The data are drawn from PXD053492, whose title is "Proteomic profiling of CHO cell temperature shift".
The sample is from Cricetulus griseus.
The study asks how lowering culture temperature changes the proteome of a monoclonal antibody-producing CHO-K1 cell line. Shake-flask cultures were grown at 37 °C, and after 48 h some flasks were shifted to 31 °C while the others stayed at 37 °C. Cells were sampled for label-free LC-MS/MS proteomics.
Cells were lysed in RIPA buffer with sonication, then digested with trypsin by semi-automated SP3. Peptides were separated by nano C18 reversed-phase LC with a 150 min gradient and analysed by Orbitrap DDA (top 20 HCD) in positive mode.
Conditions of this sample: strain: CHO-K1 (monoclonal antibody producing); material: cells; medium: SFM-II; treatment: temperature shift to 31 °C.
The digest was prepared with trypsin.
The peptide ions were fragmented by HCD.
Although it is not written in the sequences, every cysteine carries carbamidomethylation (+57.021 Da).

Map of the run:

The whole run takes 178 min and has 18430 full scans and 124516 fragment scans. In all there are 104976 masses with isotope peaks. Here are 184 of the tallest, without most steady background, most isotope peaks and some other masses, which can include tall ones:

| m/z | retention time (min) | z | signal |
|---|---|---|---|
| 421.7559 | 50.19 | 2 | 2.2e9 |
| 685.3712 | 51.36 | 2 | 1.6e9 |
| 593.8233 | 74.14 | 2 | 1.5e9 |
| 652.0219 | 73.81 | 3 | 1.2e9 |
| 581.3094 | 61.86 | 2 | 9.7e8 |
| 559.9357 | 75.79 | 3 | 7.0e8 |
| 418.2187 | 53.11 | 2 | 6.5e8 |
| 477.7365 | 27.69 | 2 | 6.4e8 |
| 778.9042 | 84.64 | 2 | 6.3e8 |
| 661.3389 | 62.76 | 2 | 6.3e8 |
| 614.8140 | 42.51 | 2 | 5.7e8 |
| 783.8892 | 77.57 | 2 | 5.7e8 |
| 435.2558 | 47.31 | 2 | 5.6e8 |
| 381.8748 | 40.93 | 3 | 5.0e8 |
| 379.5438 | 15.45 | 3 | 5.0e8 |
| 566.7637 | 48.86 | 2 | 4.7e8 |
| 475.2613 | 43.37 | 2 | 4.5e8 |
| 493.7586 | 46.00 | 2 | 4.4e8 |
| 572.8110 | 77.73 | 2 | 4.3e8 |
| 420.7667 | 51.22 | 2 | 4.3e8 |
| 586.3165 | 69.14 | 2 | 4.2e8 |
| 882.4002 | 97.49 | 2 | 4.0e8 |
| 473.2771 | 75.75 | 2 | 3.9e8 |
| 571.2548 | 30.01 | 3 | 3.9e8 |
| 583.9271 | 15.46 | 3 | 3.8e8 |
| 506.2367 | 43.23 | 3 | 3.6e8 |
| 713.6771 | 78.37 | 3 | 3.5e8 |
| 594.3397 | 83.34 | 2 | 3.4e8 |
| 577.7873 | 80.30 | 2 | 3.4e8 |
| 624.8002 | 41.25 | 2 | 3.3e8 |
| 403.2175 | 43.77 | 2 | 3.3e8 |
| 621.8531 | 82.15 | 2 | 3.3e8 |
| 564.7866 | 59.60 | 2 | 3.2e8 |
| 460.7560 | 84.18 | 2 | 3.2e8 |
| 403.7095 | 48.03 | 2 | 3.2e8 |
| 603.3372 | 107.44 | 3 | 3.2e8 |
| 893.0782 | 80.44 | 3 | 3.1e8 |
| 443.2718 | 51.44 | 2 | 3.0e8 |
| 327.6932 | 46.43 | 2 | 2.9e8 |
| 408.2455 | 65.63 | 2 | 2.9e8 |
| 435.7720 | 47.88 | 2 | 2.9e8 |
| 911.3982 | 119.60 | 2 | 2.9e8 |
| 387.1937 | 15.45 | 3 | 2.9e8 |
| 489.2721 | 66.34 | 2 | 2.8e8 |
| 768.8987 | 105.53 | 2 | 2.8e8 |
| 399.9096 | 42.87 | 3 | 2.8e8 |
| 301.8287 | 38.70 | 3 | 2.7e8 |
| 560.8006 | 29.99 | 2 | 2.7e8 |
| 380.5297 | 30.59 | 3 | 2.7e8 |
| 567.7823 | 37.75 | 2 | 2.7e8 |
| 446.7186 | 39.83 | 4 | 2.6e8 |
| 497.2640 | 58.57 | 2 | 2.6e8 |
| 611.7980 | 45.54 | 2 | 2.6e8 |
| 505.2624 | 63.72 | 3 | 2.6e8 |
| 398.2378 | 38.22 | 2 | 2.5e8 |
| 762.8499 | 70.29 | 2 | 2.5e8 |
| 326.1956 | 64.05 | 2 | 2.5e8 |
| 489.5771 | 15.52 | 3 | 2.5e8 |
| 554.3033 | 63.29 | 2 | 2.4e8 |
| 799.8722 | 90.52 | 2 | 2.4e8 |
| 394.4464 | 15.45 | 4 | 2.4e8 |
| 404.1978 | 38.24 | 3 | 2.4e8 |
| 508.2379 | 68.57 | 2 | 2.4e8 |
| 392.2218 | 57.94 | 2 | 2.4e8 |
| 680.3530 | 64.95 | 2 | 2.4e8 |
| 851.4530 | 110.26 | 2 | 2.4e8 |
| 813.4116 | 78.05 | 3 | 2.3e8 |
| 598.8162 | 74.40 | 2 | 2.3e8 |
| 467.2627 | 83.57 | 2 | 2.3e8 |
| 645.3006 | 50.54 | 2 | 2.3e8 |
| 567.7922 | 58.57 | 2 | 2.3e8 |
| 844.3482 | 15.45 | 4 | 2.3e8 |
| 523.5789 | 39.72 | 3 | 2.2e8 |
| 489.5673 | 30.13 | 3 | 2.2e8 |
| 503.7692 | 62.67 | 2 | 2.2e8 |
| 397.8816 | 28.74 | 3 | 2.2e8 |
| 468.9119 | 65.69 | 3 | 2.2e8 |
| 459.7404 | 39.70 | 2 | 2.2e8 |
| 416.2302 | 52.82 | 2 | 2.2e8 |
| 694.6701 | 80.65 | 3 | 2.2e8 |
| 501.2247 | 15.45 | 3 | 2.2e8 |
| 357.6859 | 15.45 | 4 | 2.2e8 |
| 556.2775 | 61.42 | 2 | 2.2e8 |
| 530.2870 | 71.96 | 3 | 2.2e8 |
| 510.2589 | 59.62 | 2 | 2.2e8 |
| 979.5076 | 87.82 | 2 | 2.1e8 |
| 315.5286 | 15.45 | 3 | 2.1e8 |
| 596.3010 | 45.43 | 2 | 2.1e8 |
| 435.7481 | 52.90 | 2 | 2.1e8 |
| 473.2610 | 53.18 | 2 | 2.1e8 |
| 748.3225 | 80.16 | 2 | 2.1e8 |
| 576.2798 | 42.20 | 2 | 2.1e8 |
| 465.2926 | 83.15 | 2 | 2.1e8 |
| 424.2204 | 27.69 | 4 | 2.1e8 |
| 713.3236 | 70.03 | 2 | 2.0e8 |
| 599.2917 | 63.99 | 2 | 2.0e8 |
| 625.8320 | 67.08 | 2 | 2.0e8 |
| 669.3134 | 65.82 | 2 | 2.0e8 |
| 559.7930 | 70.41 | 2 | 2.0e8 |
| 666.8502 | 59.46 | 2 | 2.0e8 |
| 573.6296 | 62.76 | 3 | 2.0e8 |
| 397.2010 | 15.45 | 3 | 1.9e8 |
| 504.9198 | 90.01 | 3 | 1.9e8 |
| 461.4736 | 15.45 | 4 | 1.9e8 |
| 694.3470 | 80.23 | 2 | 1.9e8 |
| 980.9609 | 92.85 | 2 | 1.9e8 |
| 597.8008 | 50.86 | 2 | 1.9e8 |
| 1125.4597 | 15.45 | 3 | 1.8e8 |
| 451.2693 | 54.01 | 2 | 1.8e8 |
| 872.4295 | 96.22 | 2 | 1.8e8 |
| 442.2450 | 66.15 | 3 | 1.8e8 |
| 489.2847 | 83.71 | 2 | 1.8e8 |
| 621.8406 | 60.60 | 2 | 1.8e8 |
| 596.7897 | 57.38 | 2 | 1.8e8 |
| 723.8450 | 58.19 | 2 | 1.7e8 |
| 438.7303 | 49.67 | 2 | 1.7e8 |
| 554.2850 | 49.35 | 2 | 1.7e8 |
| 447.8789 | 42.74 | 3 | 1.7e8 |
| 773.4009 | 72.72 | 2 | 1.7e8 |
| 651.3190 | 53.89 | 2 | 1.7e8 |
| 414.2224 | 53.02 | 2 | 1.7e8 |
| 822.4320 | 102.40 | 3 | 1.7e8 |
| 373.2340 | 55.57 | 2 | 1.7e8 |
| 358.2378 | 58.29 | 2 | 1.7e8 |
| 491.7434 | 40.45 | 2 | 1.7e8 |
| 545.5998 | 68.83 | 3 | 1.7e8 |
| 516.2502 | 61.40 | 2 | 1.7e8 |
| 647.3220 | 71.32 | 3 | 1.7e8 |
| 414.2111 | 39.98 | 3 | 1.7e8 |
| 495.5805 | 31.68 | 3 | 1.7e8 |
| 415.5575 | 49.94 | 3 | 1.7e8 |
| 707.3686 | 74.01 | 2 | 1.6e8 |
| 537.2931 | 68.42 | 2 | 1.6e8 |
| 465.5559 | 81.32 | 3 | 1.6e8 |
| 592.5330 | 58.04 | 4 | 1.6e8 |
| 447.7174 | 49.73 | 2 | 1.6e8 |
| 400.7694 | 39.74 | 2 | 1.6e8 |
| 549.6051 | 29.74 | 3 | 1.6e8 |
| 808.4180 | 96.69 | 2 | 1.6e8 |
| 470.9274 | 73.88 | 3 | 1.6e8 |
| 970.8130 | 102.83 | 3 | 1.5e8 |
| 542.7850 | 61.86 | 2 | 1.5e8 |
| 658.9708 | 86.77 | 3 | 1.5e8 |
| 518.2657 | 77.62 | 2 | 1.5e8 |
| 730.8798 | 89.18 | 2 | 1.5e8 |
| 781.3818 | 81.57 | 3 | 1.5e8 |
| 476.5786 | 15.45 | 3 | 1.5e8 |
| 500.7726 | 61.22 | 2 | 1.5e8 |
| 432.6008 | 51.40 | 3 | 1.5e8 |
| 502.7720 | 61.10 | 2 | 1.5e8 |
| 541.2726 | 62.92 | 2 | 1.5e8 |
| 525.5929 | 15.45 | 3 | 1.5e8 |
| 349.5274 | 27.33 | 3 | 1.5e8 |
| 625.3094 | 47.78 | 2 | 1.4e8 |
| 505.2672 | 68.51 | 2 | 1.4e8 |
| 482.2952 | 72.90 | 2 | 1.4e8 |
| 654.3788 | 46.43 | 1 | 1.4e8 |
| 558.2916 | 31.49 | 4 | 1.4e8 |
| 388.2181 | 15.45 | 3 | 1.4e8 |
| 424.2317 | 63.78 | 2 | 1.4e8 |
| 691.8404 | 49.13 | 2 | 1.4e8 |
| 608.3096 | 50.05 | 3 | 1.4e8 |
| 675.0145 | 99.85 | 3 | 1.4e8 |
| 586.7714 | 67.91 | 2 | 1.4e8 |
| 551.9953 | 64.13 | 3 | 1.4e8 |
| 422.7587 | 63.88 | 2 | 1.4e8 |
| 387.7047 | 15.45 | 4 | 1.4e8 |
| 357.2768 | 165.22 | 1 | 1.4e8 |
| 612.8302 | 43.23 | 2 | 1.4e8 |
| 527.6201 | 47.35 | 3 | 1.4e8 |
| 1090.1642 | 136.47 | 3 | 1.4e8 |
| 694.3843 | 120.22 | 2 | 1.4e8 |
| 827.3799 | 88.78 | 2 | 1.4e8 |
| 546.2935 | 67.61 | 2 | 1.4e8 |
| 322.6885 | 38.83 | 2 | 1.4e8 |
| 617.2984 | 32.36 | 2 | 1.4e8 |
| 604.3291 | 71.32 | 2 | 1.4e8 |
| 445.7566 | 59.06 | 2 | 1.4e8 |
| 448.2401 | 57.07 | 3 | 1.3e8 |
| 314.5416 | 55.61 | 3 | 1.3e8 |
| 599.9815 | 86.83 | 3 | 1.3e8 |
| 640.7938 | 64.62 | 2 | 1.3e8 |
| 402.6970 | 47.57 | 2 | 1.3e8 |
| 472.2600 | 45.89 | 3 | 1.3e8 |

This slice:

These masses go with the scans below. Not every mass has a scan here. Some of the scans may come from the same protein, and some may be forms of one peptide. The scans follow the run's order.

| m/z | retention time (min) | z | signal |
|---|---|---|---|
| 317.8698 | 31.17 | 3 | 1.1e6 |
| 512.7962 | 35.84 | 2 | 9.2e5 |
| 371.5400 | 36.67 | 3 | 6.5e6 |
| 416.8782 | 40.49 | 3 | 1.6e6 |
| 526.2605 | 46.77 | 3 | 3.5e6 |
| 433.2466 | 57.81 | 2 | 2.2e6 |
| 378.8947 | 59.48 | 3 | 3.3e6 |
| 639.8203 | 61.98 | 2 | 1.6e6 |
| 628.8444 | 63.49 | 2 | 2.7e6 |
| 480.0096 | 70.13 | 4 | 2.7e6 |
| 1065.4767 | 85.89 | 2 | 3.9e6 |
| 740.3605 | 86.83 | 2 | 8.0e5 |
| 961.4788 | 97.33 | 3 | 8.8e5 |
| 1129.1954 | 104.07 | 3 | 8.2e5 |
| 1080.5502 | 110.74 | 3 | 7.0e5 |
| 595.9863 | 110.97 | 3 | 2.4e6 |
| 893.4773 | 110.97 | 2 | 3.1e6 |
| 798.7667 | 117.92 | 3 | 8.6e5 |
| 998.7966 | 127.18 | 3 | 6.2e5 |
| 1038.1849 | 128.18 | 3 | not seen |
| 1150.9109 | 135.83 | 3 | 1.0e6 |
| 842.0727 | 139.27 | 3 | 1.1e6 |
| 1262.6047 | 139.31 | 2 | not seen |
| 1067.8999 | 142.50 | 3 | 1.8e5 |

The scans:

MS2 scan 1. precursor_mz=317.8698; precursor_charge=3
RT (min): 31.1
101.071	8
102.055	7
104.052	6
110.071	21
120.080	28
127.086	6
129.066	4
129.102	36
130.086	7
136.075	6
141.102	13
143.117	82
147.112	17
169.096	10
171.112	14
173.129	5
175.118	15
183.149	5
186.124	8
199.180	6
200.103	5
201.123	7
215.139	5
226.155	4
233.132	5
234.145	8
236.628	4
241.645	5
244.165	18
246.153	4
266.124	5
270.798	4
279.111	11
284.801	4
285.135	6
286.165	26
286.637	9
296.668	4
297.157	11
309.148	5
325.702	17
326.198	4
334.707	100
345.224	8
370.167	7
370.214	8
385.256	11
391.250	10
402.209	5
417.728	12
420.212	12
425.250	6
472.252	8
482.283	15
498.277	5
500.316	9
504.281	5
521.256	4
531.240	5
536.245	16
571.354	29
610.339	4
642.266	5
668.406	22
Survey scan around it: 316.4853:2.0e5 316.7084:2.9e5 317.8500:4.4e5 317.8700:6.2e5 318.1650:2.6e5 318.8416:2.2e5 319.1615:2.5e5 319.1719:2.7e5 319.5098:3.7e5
Peak labels: {"y1": 147.112, "y2": 244.165, "y4": 500.316, "y5": 571.354, "y6": 668.406, "y6(2+)": 334.707, "y7(2+)": 391.250, "b2": 171.112, "y1-H2O": 129.102, "y1-NH3": 130.086, "y2-H2O": 226.155, "a2": 143.117, "int PAQ": 297.157, "int PAQK": 425.250, "imm Q": 101.071}
Possible identities:
  GLLPAQKPK: 0.99
From: Zinc finger protein 638 isoform X7 (Znf638, A0A9J7H4C5)

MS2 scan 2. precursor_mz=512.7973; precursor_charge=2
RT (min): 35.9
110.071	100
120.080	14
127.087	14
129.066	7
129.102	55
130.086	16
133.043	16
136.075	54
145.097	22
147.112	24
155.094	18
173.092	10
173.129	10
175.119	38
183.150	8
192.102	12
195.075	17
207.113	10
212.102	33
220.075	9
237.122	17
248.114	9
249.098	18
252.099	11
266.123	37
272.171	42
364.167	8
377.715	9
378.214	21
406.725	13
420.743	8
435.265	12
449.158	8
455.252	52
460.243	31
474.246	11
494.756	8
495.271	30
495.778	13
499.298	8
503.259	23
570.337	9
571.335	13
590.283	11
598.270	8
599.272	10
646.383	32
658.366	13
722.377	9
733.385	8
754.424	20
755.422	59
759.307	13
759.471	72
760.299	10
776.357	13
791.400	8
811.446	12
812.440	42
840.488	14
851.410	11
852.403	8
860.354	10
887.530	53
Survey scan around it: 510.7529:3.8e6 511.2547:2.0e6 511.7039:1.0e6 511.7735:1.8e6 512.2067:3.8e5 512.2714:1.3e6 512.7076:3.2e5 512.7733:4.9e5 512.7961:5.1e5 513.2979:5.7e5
Peak labels: {"y1": 175.119, "y6": 646.383, "y7": 759.471, "y8": 887.530, "b2": 266.123, "y8-H2O(2+)": 435.265, "b2-H2O": 248.114, "b2-NH3": 249.098, "imm H": 110.071}
Possible identities:
  HQIGSTLIR: 0.99
From: Phosphatase and actin regulator 4 (Phactr4, A0A8C2MU50)

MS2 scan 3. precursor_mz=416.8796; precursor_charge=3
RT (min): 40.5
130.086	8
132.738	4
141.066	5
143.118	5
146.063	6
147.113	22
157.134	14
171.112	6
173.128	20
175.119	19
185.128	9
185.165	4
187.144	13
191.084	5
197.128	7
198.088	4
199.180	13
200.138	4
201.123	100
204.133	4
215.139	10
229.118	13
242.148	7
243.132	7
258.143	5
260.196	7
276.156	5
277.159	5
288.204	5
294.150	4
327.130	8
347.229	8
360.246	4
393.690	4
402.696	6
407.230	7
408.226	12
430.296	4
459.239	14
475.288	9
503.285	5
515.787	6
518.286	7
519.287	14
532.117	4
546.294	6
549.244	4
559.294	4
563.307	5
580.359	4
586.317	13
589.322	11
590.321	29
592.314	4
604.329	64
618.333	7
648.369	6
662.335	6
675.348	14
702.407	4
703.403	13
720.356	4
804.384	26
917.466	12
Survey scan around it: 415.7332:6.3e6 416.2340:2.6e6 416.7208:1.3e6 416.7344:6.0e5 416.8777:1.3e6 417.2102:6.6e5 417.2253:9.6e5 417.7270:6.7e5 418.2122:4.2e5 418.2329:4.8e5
Peak labels: {"y1": 175.119, "y5": 546.294, "y6": 675.348, "y7": 804.384, "y7(2+)": 402.696, "y8": 917.466, "y8(2+)": 459.239, "y9(2+)": 515.787, "y10(2+)": 559.294, "y7-H2O(2+)": 393.690, "a2": 191.084}
Possible identities:
  MSLIEEEGGKR: 0.99
From: Alpha-1,4 glucan phosphorylase (Pygl, A0A9J7GYB8)

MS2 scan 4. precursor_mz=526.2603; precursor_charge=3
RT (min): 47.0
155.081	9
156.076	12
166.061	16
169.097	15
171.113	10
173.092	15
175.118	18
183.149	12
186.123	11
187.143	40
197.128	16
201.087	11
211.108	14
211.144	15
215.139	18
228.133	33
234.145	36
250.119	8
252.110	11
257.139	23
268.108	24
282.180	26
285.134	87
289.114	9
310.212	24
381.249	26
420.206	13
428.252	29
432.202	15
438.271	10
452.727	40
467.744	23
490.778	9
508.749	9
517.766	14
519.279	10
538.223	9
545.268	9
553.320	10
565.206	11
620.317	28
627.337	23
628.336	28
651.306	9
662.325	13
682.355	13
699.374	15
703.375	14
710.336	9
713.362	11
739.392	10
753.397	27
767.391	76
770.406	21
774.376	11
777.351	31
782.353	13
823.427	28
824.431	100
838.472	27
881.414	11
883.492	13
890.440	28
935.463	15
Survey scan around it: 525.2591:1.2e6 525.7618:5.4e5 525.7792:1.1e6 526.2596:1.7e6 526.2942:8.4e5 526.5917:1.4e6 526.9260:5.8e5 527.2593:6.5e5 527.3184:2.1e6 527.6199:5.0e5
Peak labels: {"y2": 234.145, "y6": 662.325, "y7": 777.351, "y8": 890.440, "b2": 201.087, "a2": 173.092}
Possible identities:
  EAVSSNVIDYGHASK: 0.90
From: Zinc finger protein 638 isoform X7 (Znf638, A0A9J7H4C5)

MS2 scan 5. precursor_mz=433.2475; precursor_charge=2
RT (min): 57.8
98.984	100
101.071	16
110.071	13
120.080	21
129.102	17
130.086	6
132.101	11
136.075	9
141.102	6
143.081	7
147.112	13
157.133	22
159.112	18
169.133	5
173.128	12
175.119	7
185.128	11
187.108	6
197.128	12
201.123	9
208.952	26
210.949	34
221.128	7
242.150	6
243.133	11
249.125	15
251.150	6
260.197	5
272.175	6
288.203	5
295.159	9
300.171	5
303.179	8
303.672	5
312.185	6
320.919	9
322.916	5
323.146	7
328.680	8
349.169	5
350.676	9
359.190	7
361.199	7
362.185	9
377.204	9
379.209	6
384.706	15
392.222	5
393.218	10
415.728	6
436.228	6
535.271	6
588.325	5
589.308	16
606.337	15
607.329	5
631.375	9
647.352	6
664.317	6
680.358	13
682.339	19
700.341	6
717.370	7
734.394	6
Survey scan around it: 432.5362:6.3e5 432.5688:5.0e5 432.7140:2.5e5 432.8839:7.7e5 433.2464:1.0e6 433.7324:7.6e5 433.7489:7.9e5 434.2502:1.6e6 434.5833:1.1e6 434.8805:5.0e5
Peak labels: {"y1": 132.101, "b2": 242.150, "b3": 379.209, "b5": 606.337, "b5(2+)": 303.672, "b6": 734.394, "y2-NH3": 243.133, "b3-H2O": 361.199, "b3-NH3": 362.185, "b5-H2O": 588.325, "b5-NH3": 589.308, "b5-NH3(2+)": 295.159, "b6-NH3": 717.370, "b6-NH3(2+)": 359.190, "a1": 101.071, "imm H": 110.071}
Possible identities:
  QLHLNQL: 0.90
From: DNA replication licensing factor MCM2 (Mcm2, G3H7V9)

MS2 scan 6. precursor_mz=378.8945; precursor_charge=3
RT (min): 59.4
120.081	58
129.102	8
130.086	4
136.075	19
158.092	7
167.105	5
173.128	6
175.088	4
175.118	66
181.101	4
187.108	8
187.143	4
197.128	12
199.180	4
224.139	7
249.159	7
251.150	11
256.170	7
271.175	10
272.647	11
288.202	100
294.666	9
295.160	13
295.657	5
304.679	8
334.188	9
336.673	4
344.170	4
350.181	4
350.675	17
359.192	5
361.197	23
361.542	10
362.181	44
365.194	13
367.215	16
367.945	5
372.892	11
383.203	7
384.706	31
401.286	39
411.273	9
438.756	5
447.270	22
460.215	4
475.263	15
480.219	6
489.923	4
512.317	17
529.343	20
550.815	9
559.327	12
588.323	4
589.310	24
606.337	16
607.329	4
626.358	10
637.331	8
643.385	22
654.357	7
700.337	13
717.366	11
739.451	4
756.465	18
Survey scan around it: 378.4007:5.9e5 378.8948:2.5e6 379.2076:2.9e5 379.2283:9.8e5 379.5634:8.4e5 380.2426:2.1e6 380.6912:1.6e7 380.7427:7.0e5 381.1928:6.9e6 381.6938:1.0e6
Peak labels: {"y1": 175.118, "y2": 288.202, "y3": 401.286, "y4": 529.343, "y5": 643.385, "y6": 756.465, "y7(2+)": 447.270, "b5": 606.337, "y1-NH3": 158.092, "y2-NH3": 271.175, "y4-NH3": 512.317, "y5-NH3": 626.358, "y6-NH3": 739.451, "y7-NH3(2+)": 438.756, "b2-H2O": 224.139, "b3-H2O": 361.197, "b3-NH3": 362.181, "b3-H2O(2+)": 181.101, "b4-NH3": 475.263, "b5-H2O": 588.323, "b5-NH3": 589.310, "b5-H2O(2+)": 294.666, "b5-NH3(2+)": 295.160, "b6-NH3": 717.366, "b6-NH3(2+)": 359.192, "p-H2O(3+)": 372.892, "int LH": 251.150, "int HLN": 365.194}
Possible identities:
  QLHLNQLIR: 0.99
From: DNA replication licensing factor MCM2 (Mcm2, G3H7V9)

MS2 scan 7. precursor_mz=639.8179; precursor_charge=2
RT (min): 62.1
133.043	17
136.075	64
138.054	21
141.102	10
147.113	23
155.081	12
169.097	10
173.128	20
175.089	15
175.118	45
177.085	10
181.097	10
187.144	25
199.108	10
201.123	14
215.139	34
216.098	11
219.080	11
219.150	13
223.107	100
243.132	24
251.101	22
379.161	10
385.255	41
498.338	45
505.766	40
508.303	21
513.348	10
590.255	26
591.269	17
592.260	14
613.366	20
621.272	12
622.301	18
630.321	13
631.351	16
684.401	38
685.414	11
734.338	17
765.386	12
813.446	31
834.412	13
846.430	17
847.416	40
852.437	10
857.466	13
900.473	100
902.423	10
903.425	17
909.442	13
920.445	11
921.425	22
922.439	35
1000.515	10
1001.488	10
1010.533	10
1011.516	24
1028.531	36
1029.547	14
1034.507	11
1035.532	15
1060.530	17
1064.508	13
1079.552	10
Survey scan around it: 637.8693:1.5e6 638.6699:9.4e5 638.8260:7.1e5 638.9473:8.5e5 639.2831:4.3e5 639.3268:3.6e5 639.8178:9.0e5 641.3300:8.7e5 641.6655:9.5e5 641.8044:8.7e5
Peak labels: {"y1": 175.118, "y3": 385.255, "y4": 498.338, "y5": 613.366, "y6": 684.401, "y7": 813.446, "y8": 900.473, "y9": 1028.531, "b2": 251.101, "b3": 379.161, "y9-H2O": 1010.533, "y9-NH3": 1011.516, "y9-H2O(2+)": 505.766, "a2": 223.107, "int QS": 216.098, "imm Y": 136.075}
Possible identities:
  SYQSEADLPIR: 0.99
From: Zinc finger protein 638 isoform X7 (Znf638, A0A9J7H4C5)

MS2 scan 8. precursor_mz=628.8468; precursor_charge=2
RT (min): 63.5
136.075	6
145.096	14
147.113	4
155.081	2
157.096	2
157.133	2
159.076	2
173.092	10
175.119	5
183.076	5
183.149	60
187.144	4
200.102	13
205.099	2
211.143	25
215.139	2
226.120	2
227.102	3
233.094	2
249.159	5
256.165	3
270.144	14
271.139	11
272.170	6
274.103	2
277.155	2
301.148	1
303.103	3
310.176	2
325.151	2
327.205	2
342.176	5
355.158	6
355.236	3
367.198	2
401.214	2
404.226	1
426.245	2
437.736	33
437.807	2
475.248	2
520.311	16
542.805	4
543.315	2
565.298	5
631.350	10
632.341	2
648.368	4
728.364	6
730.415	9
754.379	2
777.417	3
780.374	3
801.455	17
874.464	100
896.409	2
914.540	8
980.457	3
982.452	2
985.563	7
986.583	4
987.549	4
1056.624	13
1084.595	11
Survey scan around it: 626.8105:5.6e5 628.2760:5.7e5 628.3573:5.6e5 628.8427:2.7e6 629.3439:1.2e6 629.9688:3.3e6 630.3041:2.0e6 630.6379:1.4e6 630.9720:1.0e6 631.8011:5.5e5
Peak labels: {"y1": 147.113, "y2": 310.176, "y4": 520.311, "y5": 648.368, "y6": 777.417, "y7": 874.464, "y7(2+)": 437.736, "y8": 987.549, "y9": 1084.595, "y9(2+)": 542.805, "b2": 173.092, "b3": 270.144, "y5-NH3": 631.350, "b2-H2O": 155.081, "a2": 145.096, "int PI-CO": 183.149, "int PI": 211.143, "int QP": 226.120, "int PE": 227.102, "int LY-CO": 249.159, "int LY": 277.155, "int PEQ": 355.158, "int PIPEQ": 565.298, "int PEQPLY": 728.364, "imm Y": 136.075}
Possible identities:
  TAPIPEQPLYK: 0.99
From: Large ribosomal subunit protein mL37 (Mrpl37, A0A3L7I6M7)

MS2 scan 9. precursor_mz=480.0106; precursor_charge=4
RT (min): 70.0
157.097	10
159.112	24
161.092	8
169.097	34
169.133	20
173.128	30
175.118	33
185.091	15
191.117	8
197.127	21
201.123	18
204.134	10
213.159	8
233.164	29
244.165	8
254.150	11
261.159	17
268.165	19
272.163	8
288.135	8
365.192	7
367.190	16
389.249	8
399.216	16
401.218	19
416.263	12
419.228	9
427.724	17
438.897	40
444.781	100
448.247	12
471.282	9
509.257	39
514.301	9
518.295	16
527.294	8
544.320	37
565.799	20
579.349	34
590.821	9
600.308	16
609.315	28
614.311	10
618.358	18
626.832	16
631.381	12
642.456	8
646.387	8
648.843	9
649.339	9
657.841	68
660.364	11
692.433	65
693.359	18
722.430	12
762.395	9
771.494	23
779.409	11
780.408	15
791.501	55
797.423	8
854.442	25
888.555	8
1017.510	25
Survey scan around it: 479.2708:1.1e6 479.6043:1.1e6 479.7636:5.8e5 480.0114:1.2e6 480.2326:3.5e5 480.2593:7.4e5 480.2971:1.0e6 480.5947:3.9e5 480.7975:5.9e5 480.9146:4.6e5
Peak labels: {"y1": 175.118, "y5": 660.364, "y6": 797.423, "y6(2+)": 399.216, "y7": 854.442, "y7(2+)": 427.724, "y8": 1017.510, "y8(2+)": 509.257, "y9(2+)": 565.799, "y10(2+)": 609.315, "y11(2+)": 657.841, "y11(3+)": 438.897, "y12(2+)": 693.359, "b2": 261.159, "b4": 419.228, "y6-H2O": 779.409, "y10-H2O(2+)": 600.308, "b4-H2O": 401.218, "b5-H2O": 514.301, "a2": 233.164}
Possible identities:
  IFASIAPSIYGHEDIKR: 0.99
From: DNA replication licensing factor MCM2 (Mcm2, G3H7V9)

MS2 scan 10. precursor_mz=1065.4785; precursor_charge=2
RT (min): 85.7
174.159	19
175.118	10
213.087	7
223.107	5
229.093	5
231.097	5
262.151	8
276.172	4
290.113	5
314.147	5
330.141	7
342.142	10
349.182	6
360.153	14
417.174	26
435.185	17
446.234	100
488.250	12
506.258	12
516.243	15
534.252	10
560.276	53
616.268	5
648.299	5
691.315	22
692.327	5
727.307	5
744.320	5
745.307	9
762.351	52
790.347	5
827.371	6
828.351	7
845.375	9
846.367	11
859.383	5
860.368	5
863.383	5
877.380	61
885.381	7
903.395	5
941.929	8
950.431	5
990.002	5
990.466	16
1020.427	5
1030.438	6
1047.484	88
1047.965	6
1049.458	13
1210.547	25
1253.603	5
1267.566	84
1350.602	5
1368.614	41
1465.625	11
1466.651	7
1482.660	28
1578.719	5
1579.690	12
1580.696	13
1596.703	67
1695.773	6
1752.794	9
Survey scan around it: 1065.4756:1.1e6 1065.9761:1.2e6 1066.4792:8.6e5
Peak labels: {"y1": 175.118, "y2": 262.151, "y3": 349.182, "y4": 446.234, "y5": 560.276, "y6": 691.315, "y8": 877.380, "y9": 990.466, "y10": 1047.484, "y11": 1210.547, "y12": 1267.566, "y14": 1482.660, "y15": 1596.703, "y16": 1695.773, "y17": 1752.794, "y18(2+)": 950.431, "b2": 231.097, "b4": 435.185, "b5": 534.252, "b6": 648.299, "b8": 863.383, "b13": 1368.614, "y14-NH3": 1465.625, "y15-NH3": 1579.690, "y15-NH3(2+)": 790.347, "y18-NH3(2+)": 941.929, "b2-H2O": 213.087, "b3-H2O": 360.153, "b4-H2O": 417.174, "b5-H2O": 516.243, "b7-H2O": 744.320, "b7-NH3": 745.307, "b8-H2O": 845.375, "b8-NH3": 846.367, "b13-H2O": 1350.602, "a5": 506.258, "int NN": 229.093, "int NNT": 330.141, "y15-NH3 iso1": 1580.696}
Possible identities:
  ETFGVNNTGYGIDAMNPSSR: 0.99
From: Eukaryotic translation initiation factor 3 subunit J (Eif3j, A0A8C2LMG5)

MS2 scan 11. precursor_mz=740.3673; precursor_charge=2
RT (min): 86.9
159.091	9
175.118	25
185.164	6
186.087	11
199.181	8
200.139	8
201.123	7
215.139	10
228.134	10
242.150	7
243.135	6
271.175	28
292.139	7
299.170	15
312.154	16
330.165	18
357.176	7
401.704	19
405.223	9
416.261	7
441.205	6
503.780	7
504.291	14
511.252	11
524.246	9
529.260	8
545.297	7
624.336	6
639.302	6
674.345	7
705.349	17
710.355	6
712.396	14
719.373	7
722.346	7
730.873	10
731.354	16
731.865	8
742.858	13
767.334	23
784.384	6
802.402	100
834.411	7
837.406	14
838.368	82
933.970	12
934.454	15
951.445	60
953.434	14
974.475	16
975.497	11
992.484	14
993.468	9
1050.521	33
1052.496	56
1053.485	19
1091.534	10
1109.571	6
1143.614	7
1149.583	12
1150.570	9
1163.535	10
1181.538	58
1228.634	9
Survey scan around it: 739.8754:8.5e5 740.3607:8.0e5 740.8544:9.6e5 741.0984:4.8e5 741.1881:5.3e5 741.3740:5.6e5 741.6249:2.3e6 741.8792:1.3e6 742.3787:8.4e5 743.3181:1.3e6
Peak labels: {"y1": 175.118, "y5": 545.297, "y6": 674.345, "y7": 837.406, "y8": 951.445, "y9": 1050.521, "y10": 1149.583, "b3": 330.165, "b8": 934.454, "b3-H2O": 312.154, "b6-H2O": 624.336, "p-H2O(2+)": 730.873, "p-NH3(2+)": 731.354}
Possible identities:
  ESLVVNYEDLAAR at M+1: 0.65
From: DNA replication licensing factor MCM2 (Mcm2, G3H7V9), if the peptide is right

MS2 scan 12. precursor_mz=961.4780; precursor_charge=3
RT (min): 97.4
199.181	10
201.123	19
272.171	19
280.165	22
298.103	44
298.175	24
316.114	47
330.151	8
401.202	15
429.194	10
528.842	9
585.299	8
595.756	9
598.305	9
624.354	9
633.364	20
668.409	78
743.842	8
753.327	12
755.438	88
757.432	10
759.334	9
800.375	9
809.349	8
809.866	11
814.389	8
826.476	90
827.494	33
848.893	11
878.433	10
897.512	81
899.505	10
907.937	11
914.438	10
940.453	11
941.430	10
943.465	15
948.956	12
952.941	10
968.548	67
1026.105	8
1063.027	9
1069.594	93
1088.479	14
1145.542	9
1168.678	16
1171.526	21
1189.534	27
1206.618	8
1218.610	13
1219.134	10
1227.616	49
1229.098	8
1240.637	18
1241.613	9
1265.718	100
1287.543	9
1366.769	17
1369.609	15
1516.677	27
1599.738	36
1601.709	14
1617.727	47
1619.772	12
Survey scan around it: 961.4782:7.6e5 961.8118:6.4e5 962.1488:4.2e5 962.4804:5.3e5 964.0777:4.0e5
Peak labels: {"y2": 272.171, "y6": 668.409, "y7": 755.438, "y8": 826.476, "y9": 897.512, "y10": 968.548, "y11": 1069.594, "y12": 1168.678, "y13": 1265.718, "y13(2+)": 633.364, "y14": 1366.769, "y15(2+)": 757.432, "y25(2+)": 1227.616, "b3": 316.114, "b4": 429.194, "b14": 1369.609, "b15": 1516.677, "b16": 1617.727, "b16(2+)": 809.349, "y13-H2O(2+)": 624.354, "y25-H2O(2+)": 1218.610, "y25-NH3(2+)": 1219.134, "b3-H2O": 298.103, "b16-H2O": 1599.738, "b17-H2O(2+)": 848.893, "b19-H2O(2+)": 948.956, "a4": 401.202, "int VT": 201.123, "int TPV-H2O": 280.165, "int TPV": 298.175, "int PMT": 330.151}
Possible identities:
  EADLPMTAASHSSAFTPVTAAASPVSLPR: 0.90
From: DDB1- and CUL4-associated factor 1 (I79_006606, G3H8A6)

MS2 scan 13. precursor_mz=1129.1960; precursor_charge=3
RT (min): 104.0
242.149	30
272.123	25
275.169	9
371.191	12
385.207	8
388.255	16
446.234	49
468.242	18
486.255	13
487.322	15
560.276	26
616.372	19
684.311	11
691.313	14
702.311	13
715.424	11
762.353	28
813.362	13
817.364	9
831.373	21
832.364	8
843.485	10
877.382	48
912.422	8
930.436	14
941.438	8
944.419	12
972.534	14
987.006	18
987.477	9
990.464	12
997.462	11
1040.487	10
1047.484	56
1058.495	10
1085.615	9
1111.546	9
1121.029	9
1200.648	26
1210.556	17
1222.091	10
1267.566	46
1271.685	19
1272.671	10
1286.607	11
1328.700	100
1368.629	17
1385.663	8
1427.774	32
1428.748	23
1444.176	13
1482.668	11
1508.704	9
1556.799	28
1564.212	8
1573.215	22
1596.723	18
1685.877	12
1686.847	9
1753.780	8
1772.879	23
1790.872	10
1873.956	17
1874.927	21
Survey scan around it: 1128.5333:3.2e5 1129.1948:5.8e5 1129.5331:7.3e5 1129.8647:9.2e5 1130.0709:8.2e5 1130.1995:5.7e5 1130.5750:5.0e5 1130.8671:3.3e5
Relative to scan 10, this peptide measures about 1255.62 Da heavier. Shared peaks include scan 10's y6, y8, y9, y10, y11, y12, y14 and y15.
Peak labels: {"y4": 446.234, "y5": 560.276, "y6": 691.313, "y7": 762.353, "y8": 877.382, "y9": 990.464, "y10": 1047.484, "y11": 1210.556, "y12": 1267.566, "y13": 1368.629, "y14": 1482.668, "y15": 1596.723, "b2": 242.149, "b3": 371.191, "b8": 944.419, "b12": 1385.663, "y18-H2O(2+)": 941.438, "y21-NH3(2+)": 1121.029, "y29-NH3(2+)": 1564.212, "b9-NH3": 1040.487, "b16-NH3": 1772.879}
Possible identities:
  LQEESDLELAKETFGVNNTGYGIDAMNPSSR: 0.99
From: Eukaryotic translation initiation factor 3 subunit J (Eif3j, A0A8C2LMG5)
Probable co-eluting peptide: EAALTSEEVGADLEQVEVLQK/2 at m/z 1129.57, with b3 272.123, y2 275.169, b4 385.207, y3 388.255, b5 486.255, y4 487.322, b8 831.373, b9 930.436, y8 972.534, b11 1058.495, y9 1085.615, y10 1200.648, y11 1271.685, b13 1286.607, y12 1328.700, y13 1427.774

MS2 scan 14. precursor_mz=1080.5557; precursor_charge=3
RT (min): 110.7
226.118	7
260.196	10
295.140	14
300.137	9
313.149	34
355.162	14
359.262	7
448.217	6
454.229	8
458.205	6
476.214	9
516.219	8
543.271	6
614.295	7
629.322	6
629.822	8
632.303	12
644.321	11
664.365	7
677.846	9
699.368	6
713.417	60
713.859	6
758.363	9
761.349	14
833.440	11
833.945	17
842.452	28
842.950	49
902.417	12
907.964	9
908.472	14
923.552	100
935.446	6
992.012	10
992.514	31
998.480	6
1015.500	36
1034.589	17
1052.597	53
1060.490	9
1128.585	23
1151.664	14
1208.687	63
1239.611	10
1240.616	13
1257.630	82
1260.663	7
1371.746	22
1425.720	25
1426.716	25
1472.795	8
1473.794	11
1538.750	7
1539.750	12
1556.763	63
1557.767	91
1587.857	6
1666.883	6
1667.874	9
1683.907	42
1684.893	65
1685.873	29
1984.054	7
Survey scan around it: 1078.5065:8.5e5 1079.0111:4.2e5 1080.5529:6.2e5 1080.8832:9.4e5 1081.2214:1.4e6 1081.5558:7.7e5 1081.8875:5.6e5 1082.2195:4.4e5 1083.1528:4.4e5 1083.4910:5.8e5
Peak labels: {"y2": 260.196, "y3": 359.262, "y6": 713.417, "y8": 923.552, "y9": 1052.597, "y10": 1151.664, "y11": 1208.687, "y12": 1371.746, "y13": 1472.795, "y15": 1683.907, "y15(2+)": 842.452, "y16(2+)": 907.964, "y18(2+)": 992.012, "b5": 543.271, "b6": 644.321, "b7": 758.363, "b9": 902.417, "b10": 1015.500, "b11": 1128.585, "b12": 1257.630, "b12(2+)": 629.322, "b13(2+)": 677.846, "b14": 1425.720, "b15": 1556.763, "y9-H2O": 1034.589, "y15-NH3": 1666.883, "y15-H2O(2+)": 833.440, "y15-NH3(2+)": 833.945, "b2-H2O": 226.118, "b3-H2O": 355.162, "b10-NH3": 998.480, "b12-H2O": 1239.611, "b12-NH3": 1240.616, "b15-H2O": 1538.750, "b15-NH3": 1539.750, "int PNT-H2O": 295.140, "int PAM": 300.137, "int PNT": 313.149, "int PQEV": 454.229, "int PNTY": 476.214, "int PNTYGV": 632.303, "int PLPQEV": 664.365, "b12(2+) iso1": 629.822, "y15(2+) iso1": 842.950, "y16(2+) iso1": 908.472, "b14 iso1": 1426.716, "y13 iso1": 1473.794, "b15 iso1": 1557.767, "y15-NH3 iso1": 1667.874}
Possible identities:
  KDEGLTNGSILEPAMPNTYGVEPLPQEVLK: 0.99
From: DNA replication licensing factor MCM2 (Mcm2, G3H7V9)

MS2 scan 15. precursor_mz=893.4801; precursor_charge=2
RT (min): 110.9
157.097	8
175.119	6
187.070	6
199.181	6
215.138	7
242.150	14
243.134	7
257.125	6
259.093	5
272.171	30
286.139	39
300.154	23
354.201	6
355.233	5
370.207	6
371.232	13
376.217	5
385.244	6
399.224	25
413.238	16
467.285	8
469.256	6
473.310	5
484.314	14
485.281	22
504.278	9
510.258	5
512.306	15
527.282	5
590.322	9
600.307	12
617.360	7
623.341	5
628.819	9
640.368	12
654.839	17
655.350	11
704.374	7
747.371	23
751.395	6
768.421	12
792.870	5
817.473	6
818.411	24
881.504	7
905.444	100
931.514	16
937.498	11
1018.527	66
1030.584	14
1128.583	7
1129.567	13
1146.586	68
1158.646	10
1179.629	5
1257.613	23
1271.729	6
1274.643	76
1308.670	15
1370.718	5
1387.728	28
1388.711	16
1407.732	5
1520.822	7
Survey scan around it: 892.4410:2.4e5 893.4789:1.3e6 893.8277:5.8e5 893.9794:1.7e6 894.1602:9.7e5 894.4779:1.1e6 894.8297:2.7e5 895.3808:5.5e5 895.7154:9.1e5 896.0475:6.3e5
Peak labels: {"y1": 175.119, "y2": 272.171, "y4": 485.281, "y5": 600.307, "y6": 747.371, "y7": 818.411, "y8": 905.444, "y9": 1018.527, "y10": 1146.586, "y11": 1274.643, "y12": 1387.728, "b2": 157.097, "b3": 286.139, "b4": 399.224, "b5": 512.306, "b6": 640.368, "b7": 768.421, "b8": 881.504, "y10-H2O": 1128.583, "y10-NH3": 1129.567, "y11-NH3": 1257.613, "y11-H2O(2+)": 628.819, "b6-NH3": 623.341, "b7-NH3": 751.395, "a5": 484.314, "int GE": 187.070, "int LQ": 242.150, "int EL": 243.134, "int QQ": 257.125, "int GEL": 300.154, "int LLQ": 355.233, "int LQQ": 370.207, "int GELL": 413.238}
Possible identities:
  VGELLQQISAFDNVPR: 0.90
From: Cell growth-regulating nucleolar protein (Lyar, G3GWE6)
Probable co-eluting peptide: LTPRPTAAELEEVLQVNSLIQTQK/3 at m/z 893.49, with b2 215.138, y3 376.217, y4 504.278, y5 617.360, y7 817.473, y8 931.514, y9 1030.584, y10 1158.646, b11 1179.629, y11 1271.729, b12 1308.670, b14 1520.822

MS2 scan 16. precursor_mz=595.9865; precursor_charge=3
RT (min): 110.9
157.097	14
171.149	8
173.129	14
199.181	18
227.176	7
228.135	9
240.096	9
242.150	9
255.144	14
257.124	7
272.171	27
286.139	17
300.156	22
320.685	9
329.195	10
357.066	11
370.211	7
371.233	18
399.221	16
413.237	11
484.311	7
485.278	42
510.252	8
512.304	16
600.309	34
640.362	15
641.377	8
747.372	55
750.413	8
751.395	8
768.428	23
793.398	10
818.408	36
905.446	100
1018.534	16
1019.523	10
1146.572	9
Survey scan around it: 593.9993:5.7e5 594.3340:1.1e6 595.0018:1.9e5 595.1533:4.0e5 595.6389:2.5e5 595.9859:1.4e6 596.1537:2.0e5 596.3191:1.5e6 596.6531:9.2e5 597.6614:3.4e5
The same neutral mass as scan 15, in a different charge state and at about the same time. Recurring here: that scan's y2, y4, y5, y6, y7, y8, y9 and y10.
Peak labels: {"y2": 272.171, "y3": 371.233, "y4": 485.278, "y5": 600.309, "y6": 747.372, "y7": 818.408, "y8": 905.446, "y9": 1018.534, "y10": 1146.572, "b2": 157.097, "b3": 286.139, "b4": 399.221, "b5": 512.304, "b6": 640.362, "b7": 768.428, "y2-NH3": 255.144, "b7-H2O": 750.413, "b7-NH3": 751.395, "a5": 484.311, "int LL-CO": 199.181, "int LL": 227.176, "int LQ": 242.150, "int QQ": 257.124, "int GELL": 413.237}
Possible identities:
  VGELLQQISAFDNVPR: 0.99
From: Cell growth-regulating nucleolar protein (Lyar, G3GWE6)

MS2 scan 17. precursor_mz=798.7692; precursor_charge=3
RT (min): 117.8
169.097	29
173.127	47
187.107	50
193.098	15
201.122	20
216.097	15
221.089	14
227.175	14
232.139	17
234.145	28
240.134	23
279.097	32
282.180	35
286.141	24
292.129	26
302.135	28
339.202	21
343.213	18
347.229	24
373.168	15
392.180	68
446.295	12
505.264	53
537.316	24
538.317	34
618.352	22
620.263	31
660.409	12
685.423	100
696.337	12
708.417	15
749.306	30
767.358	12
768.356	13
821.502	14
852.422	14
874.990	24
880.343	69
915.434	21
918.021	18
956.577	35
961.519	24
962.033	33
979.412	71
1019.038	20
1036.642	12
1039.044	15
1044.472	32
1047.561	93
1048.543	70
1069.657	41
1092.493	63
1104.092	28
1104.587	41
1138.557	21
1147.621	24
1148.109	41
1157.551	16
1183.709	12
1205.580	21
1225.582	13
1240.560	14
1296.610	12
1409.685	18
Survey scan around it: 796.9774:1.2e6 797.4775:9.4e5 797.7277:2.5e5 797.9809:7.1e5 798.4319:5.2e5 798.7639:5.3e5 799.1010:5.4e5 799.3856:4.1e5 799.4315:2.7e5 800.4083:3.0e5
Peak labels: none
Possible identities: unassigned

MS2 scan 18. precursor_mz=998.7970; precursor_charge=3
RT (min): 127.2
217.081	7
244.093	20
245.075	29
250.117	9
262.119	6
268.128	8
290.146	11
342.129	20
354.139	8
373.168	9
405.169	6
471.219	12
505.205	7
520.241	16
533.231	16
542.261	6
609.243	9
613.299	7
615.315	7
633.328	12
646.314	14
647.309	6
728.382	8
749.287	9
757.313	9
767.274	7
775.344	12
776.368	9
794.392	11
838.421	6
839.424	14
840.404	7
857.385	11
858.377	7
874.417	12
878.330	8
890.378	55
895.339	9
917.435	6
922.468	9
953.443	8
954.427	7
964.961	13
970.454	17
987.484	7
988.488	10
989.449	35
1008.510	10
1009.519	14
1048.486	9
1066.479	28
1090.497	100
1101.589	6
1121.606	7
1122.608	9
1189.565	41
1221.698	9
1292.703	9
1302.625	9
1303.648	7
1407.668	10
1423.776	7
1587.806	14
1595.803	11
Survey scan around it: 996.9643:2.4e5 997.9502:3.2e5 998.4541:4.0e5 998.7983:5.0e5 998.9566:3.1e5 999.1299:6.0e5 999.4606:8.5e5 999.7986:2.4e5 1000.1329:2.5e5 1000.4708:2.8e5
Peak labels: {"y2": 290.146, "y3": 405.169, "y4": 533.231, "y5": 646.314, "y6": 775.344, "y7": 890.378, "y8": 989.449, "y9": 1090.497, "y10": 1189.565, "y14": 1587.806, "y14(2+)": 794.392, "y17(2+)": 964.961, "b4": 373.168, "b5": 520.241, "b6": 633.328, "b10": 1066.479, "y23-H2O(2+)": 1302.625, "b6-H2O": 615.315, "b9-H2O": 917.435, "b10-H2O": 1048.486, "int ED-CO": 217.081, "int QD": 244.093, "int ED": 245.075, "int PED": 342.129}
Possible identities:
  DSIGFISSQMPEDPSTLVTVDEIQDDR: 0.99
From: Zinc finger protein 638 isoform X7 (Znf638, A0A9J7H4C5)

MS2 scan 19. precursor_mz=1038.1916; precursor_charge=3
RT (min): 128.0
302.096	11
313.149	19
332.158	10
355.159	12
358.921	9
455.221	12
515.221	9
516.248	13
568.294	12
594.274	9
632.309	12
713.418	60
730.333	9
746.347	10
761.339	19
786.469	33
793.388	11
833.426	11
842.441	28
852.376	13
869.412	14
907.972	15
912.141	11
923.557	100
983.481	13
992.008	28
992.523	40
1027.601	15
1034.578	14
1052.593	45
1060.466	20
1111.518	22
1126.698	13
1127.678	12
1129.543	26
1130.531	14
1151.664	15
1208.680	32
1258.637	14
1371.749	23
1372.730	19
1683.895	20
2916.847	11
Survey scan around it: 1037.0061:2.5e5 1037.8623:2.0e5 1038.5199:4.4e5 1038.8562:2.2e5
Peak labels: {"y6": 713.418, "y8": 923.557, "y9": 1052.593, "y10": 1151.664, "y11": 1208.680, "y12": 1371.749, "y15": 1683.895, "y15(2+)": 842.441, "y16(2+)": 907.972, "y18(2+)": 992.008, "b3": 302.096, "b11": 1129.543, "y9-H2O": 1034.578, "b9-H2O": 869.412, "b10-NH3": 983.481, "b11-H2O": 1111.518, "int PNT": 313.149, "int PQE": 355.159}
Possible identities:
  DEGLTNGSILEPAMPNTYGVEPLPQEVLK at M+1: 0.90
From: DNA replication licensing factor MCM2 (Mcm2, G3H7V9)

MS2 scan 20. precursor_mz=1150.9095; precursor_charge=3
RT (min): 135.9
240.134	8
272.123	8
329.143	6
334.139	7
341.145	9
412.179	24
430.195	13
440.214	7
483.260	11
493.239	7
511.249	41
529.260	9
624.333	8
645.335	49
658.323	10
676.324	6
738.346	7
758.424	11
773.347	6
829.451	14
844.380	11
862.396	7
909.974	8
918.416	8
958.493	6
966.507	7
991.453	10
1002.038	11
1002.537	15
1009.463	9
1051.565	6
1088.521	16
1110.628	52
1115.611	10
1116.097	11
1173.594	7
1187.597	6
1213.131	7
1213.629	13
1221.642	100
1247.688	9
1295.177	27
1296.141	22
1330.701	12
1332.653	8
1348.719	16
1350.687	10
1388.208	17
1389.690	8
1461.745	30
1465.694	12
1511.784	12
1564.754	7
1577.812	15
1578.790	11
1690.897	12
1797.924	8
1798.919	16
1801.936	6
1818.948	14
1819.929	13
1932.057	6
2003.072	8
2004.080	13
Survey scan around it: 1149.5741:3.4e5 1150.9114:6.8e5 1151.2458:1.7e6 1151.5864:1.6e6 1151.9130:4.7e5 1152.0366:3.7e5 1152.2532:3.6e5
Peak labels: {"y5": 645.335, "y6": 758.424, "y7": 829.451, "y10": 1110.628, "y11": 1247.688, "y12": 1348.719, "y14": 1577.812, "y15": 1690.897, "y16": 1818.948, "y16(2+)": 909.974, "y17": 1932.057, "y17(2+)": 966.507, "y18": 2003.072, "y18(2+)": 1002.038, "y19(2+)": 1051.565, "y20(2+)": 1115.611, "y22(2+)": 1221.642, "y23(2+)": 1295.177, "y24(2+)": 1330.701, "y25(2+)": 1388.208, "y26(2+)": 1461.745, "b3": 272.123, "b4": 329.143, "b5": 430.195, "b6": 529.260, "b7": 676.324, "b9": 862.396, "b10": 1009.463, "y16-NH3": 1801.936, "y22-NH3(2+)": 1213.131, "b5-H2O": 412.179, "b6-H2O": 511.249, "b7-H2O": 658.323, "b8-H2O": 773.347, "b9-H2O": 844.380, "b10-H2O": 991.453, "b11-H2O": 1088.521, "b30-NH3(2+)": 1564.754, "int FDA": 334.139, "int PDQ": 341.145, "int PDQV": 440.214, "int PDQVAI": 624.333, "y18(2+) iso1": 1002.537, "y22-NH3(2+) iso1": 1213.629, "y18 iso1": 2004.080}
Possible identities:
  DGVGTVFDAFPDQVAIQLNDTHPALAIPELMR: 0.99
From: Alpha-1,4 glucan phosphorylase (Pygl, A0A9J7GYB8)

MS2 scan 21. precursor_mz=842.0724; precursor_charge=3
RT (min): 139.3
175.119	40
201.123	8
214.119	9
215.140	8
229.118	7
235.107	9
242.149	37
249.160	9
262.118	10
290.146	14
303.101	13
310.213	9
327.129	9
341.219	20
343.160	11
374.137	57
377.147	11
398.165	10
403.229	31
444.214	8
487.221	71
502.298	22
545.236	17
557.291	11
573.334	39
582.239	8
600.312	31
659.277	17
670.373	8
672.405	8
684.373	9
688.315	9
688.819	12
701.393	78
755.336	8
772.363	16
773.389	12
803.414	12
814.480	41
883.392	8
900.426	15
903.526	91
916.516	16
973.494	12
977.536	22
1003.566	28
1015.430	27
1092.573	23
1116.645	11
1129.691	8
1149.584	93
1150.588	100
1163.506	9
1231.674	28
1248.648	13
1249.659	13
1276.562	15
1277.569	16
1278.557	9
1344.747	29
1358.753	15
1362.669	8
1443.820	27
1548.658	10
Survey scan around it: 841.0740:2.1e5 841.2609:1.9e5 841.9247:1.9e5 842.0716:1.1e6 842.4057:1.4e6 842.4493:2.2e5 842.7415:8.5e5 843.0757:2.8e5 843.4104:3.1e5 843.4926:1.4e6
Peak labels: {"y1": 175.119, "y2": 290.146, "y3": 403.229, "y4": 502.298, "y5": 573.334, "y6": 701.393, "y7": 814.480, "y8": 977.536, "y9": 1092.573, "y10": 1149.584, "y11": 1248.648, "b4": 398.165, "b5": 545.236, "b6": 659.277, "b7": 772.363, "b8": 900.426, "b9": 1015.430, "b11": 1276.562, "y6-NH3": 684.373, "b7-NH3": 755.336, "b8-NH3": 883.392, "int PND": 327.129, "int NDF": 377.147, "y10 iso1": 1150.588, "y11 iso1": 1249.659, "b11 iso1": 1277.569}
Possible identities:
  APNDFNLQDFNVGDYIQAVLDR: 0.99
From: Alpha-1,4 glucan phosphorylase (Pygl, A0A9J7GYB8)
Probable co-eluting peptide: IQVIDISMILAEAIR/2 at m/z 842.98, with b2 242.149, b3 341.219, y6 672.405, y10 1116.645, y11 1231.674, y12 1344.747, y13 1443.820

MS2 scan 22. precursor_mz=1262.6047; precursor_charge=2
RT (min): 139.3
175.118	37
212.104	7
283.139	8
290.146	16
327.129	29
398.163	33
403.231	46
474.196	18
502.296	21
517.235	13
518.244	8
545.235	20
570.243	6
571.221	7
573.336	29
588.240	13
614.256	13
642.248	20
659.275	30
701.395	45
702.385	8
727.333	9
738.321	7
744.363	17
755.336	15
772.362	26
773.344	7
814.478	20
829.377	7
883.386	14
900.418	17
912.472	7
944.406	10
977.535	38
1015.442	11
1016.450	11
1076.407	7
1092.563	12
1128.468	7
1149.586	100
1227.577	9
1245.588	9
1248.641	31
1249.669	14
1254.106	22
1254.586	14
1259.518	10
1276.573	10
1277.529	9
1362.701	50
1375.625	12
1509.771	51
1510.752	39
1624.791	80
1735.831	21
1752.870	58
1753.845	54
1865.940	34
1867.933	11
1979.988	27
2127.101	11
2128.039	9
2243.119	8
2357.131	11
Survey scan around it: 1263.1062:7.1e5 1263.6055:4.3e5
Same neutral mass as scan 21, at another charge and at about the same time. Shared peaks include scan 21's y4, y5, y6, y7, y8, y9, y10 and y11.
Peak labels: {"y1": 175.118, "y2": 290.146, "y3": 403.231, "y4": 502.296, "y5": 573.336, "y6": 701.395, "y7": 814.478, "y8": 977.535, "y9": 1092.563, "y10": 1149.586, "y11": 1248.641, "y12": 1362.701, "y13": 1509.771, "y14": 1624.791, "y15": 1752.870, "y16": 1865.940, "y17": 1979.988, "b3": 283.139, "b4": 398.163, "b5": 545.235, "b6": 659.275, "b7": 772.362, "b8": 900.418, "b9": 1015.442, "b11": 1276.573, "b12": 1375.625, "y15-NH3": 1735.831, "b6-NH3": 642.248, "b7-NH3": 755.336, "b8-NH3": 883.386, "b11-NH3": 1259.518, "a7": 744.363, "p-NH3(2+)": 1254.106, "int PN": 212.104, "int PND": 327.129, "int PNDF": 474.196, "int PNDFN": 588.240, "b9 iso1": 1016.450}
Possible identities:
  APNDFNLQDFNVGDYIQAVLDR: 0.99
From: Alpha-1,4 glucan phosphorylase (Pygl, A0A9J7GYB8)

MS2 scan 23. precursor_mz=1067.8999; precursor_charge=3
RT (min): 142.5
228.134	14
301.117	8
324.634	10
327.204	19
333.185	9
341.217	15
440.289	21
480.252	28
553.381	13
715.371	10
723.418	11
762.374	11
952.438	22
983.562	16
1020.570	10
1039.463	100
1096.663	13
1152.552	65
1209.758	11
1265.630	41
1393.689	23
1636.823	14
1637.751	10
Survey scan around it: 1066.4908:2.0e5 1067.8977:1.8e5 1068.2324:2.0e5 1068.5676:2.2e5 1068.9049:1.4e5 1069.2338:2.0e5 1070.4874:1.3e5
Peak labels: {"y3": 333.185, "y4": 480.252, "y8": 952.438, "y9": 1039.463, "y10": 1152.552, "y11": 1265.630, "y13": 1393.689, "b3": 327.204, "b4": 440.289, "b5": 553.381, "b9": 983.562, "b10": 1096.663, "b11": 1209.758, "int NL": 228.134, "int NLI": 341.217}
Possible identities:
  LVNLISTLEILNLEDQGALLSDDEIFASR: 0.90
From: DDB1- and CUL4-associated factor 1 (I79_006606, G3H8A6)

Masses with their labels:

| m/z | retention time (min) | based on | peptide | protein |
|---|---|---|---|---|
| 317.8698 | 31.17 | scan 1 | GLLPAQKPK | Znf638 |
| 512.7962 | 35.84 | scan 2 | HQIGSTLIR | Phactr4 |
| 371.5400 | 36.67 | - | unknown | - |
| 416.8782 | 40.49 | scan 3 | MSLIEEEGGKR | Pygl |
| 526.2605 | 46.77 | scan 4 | EAVSSNVIDYGHASK | Znf638 |
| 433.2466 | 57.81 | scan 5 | QLHLNQL | Mcm2 |
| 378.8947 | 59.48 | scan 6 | QLHLNQLIR | Mcm2 |
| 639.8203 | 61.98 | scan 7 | SYQSEADLPIR | Znf638 |
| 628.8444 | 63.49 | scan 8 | TAPIPEQPLYK | Mrpl37 |
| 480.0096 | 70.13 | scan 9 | IFASIAPSIYGHEDIKR | Mcm2 |
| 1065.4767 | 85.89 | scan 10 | ETFGVNNTGYGIDAMNPSSR | Eif3j |
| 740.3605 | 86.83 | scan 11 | ESLVVNYEDLAAR at M+1 (uncertain) | Mcm2, if the peptide is right |
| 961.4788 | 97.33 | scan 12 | EADLPMTAASHSSAFTPVTAAASPVSLPR | DDB1- and CUL4-associated factor 1 (G3H8A6) |
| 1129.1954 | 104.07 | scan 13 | LQEESDLELAKETFGVNNTGYGIDAMNPSSR | Eif3j |
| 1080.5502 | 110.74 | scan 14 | KDEGLTNGSILEPAMPNTYGVEPLPQEVLK | Mcm2 |
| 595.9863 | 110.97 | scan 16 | VGELLQQISAFDNVPR | Lyar |
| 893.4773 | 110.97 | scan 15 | VGELLQQISAFDNVPR | Lyar |
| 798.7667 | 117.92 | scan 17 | unknown | - |
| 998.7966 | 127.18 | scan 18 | DSIGFISSQMPEDPSTLVTVDEIQDDR | Znf638 |
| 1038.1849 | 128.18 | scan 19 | DEGLTNGSILEPAMPNTYGVEPLPQEVLK at M+1 | Mcm2 |
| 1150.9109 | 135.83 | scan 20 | DGVGTVFDAFPDQVAIQLNDTHPALAIPELMR | Pygl |
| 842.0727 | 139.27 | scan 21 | APNDFNLQDFNVGDYIQAVLDR | Pygl |
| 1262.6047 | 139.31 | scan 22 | APNDFNLQDFNVGDYIQAVLDR | Pygl |
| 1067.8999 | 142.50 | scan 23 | LVNLISTLEILNLEDQGALLSDDEIFASR | DDB1- and CUL4-associated factor 1 (G3H8A6) |

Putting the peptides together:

- Scans 1, 4, 7 and 18: 4 peptides of Zinc finger protein 638 isoform X7 (Znf638, A0A9J7H4C5). These scans cover residues 202-216, 370-380, 602-610 and 1694-1720 of its 1954 residues.
- Scans 3, 20, 21 and 22: 3 peptides of Alpha-1,4 glucan phosphorylase (Pygl, A0A9J7GYB8). These scans cover residues 249-270, 321-352 and 429-439 of its 848 residues.
- Scans 5, 6, 9, 14 and 19: 5 peptides of DNA replication licensing factor MCM2 (Mcm2, G3H7V9). These scans cover residues 300-308, 478-494 and 693-722 of its 905 residues. Scan 11 may belong here too.
- Scans 10 and 13: 2 peptides of Eukaryotic translation initiation factor 3 subunit J (Eif3j, A0A8C2LMG5). These scans cover residues 126-156 of its 261 residues.
- Scans 12 and 23: 2 peptides of DDB1- and CUL4-associated factor 1 (I79_006606, G3H8A6). These scans cover residues 484-512 and 871-899 of its 1529 residues.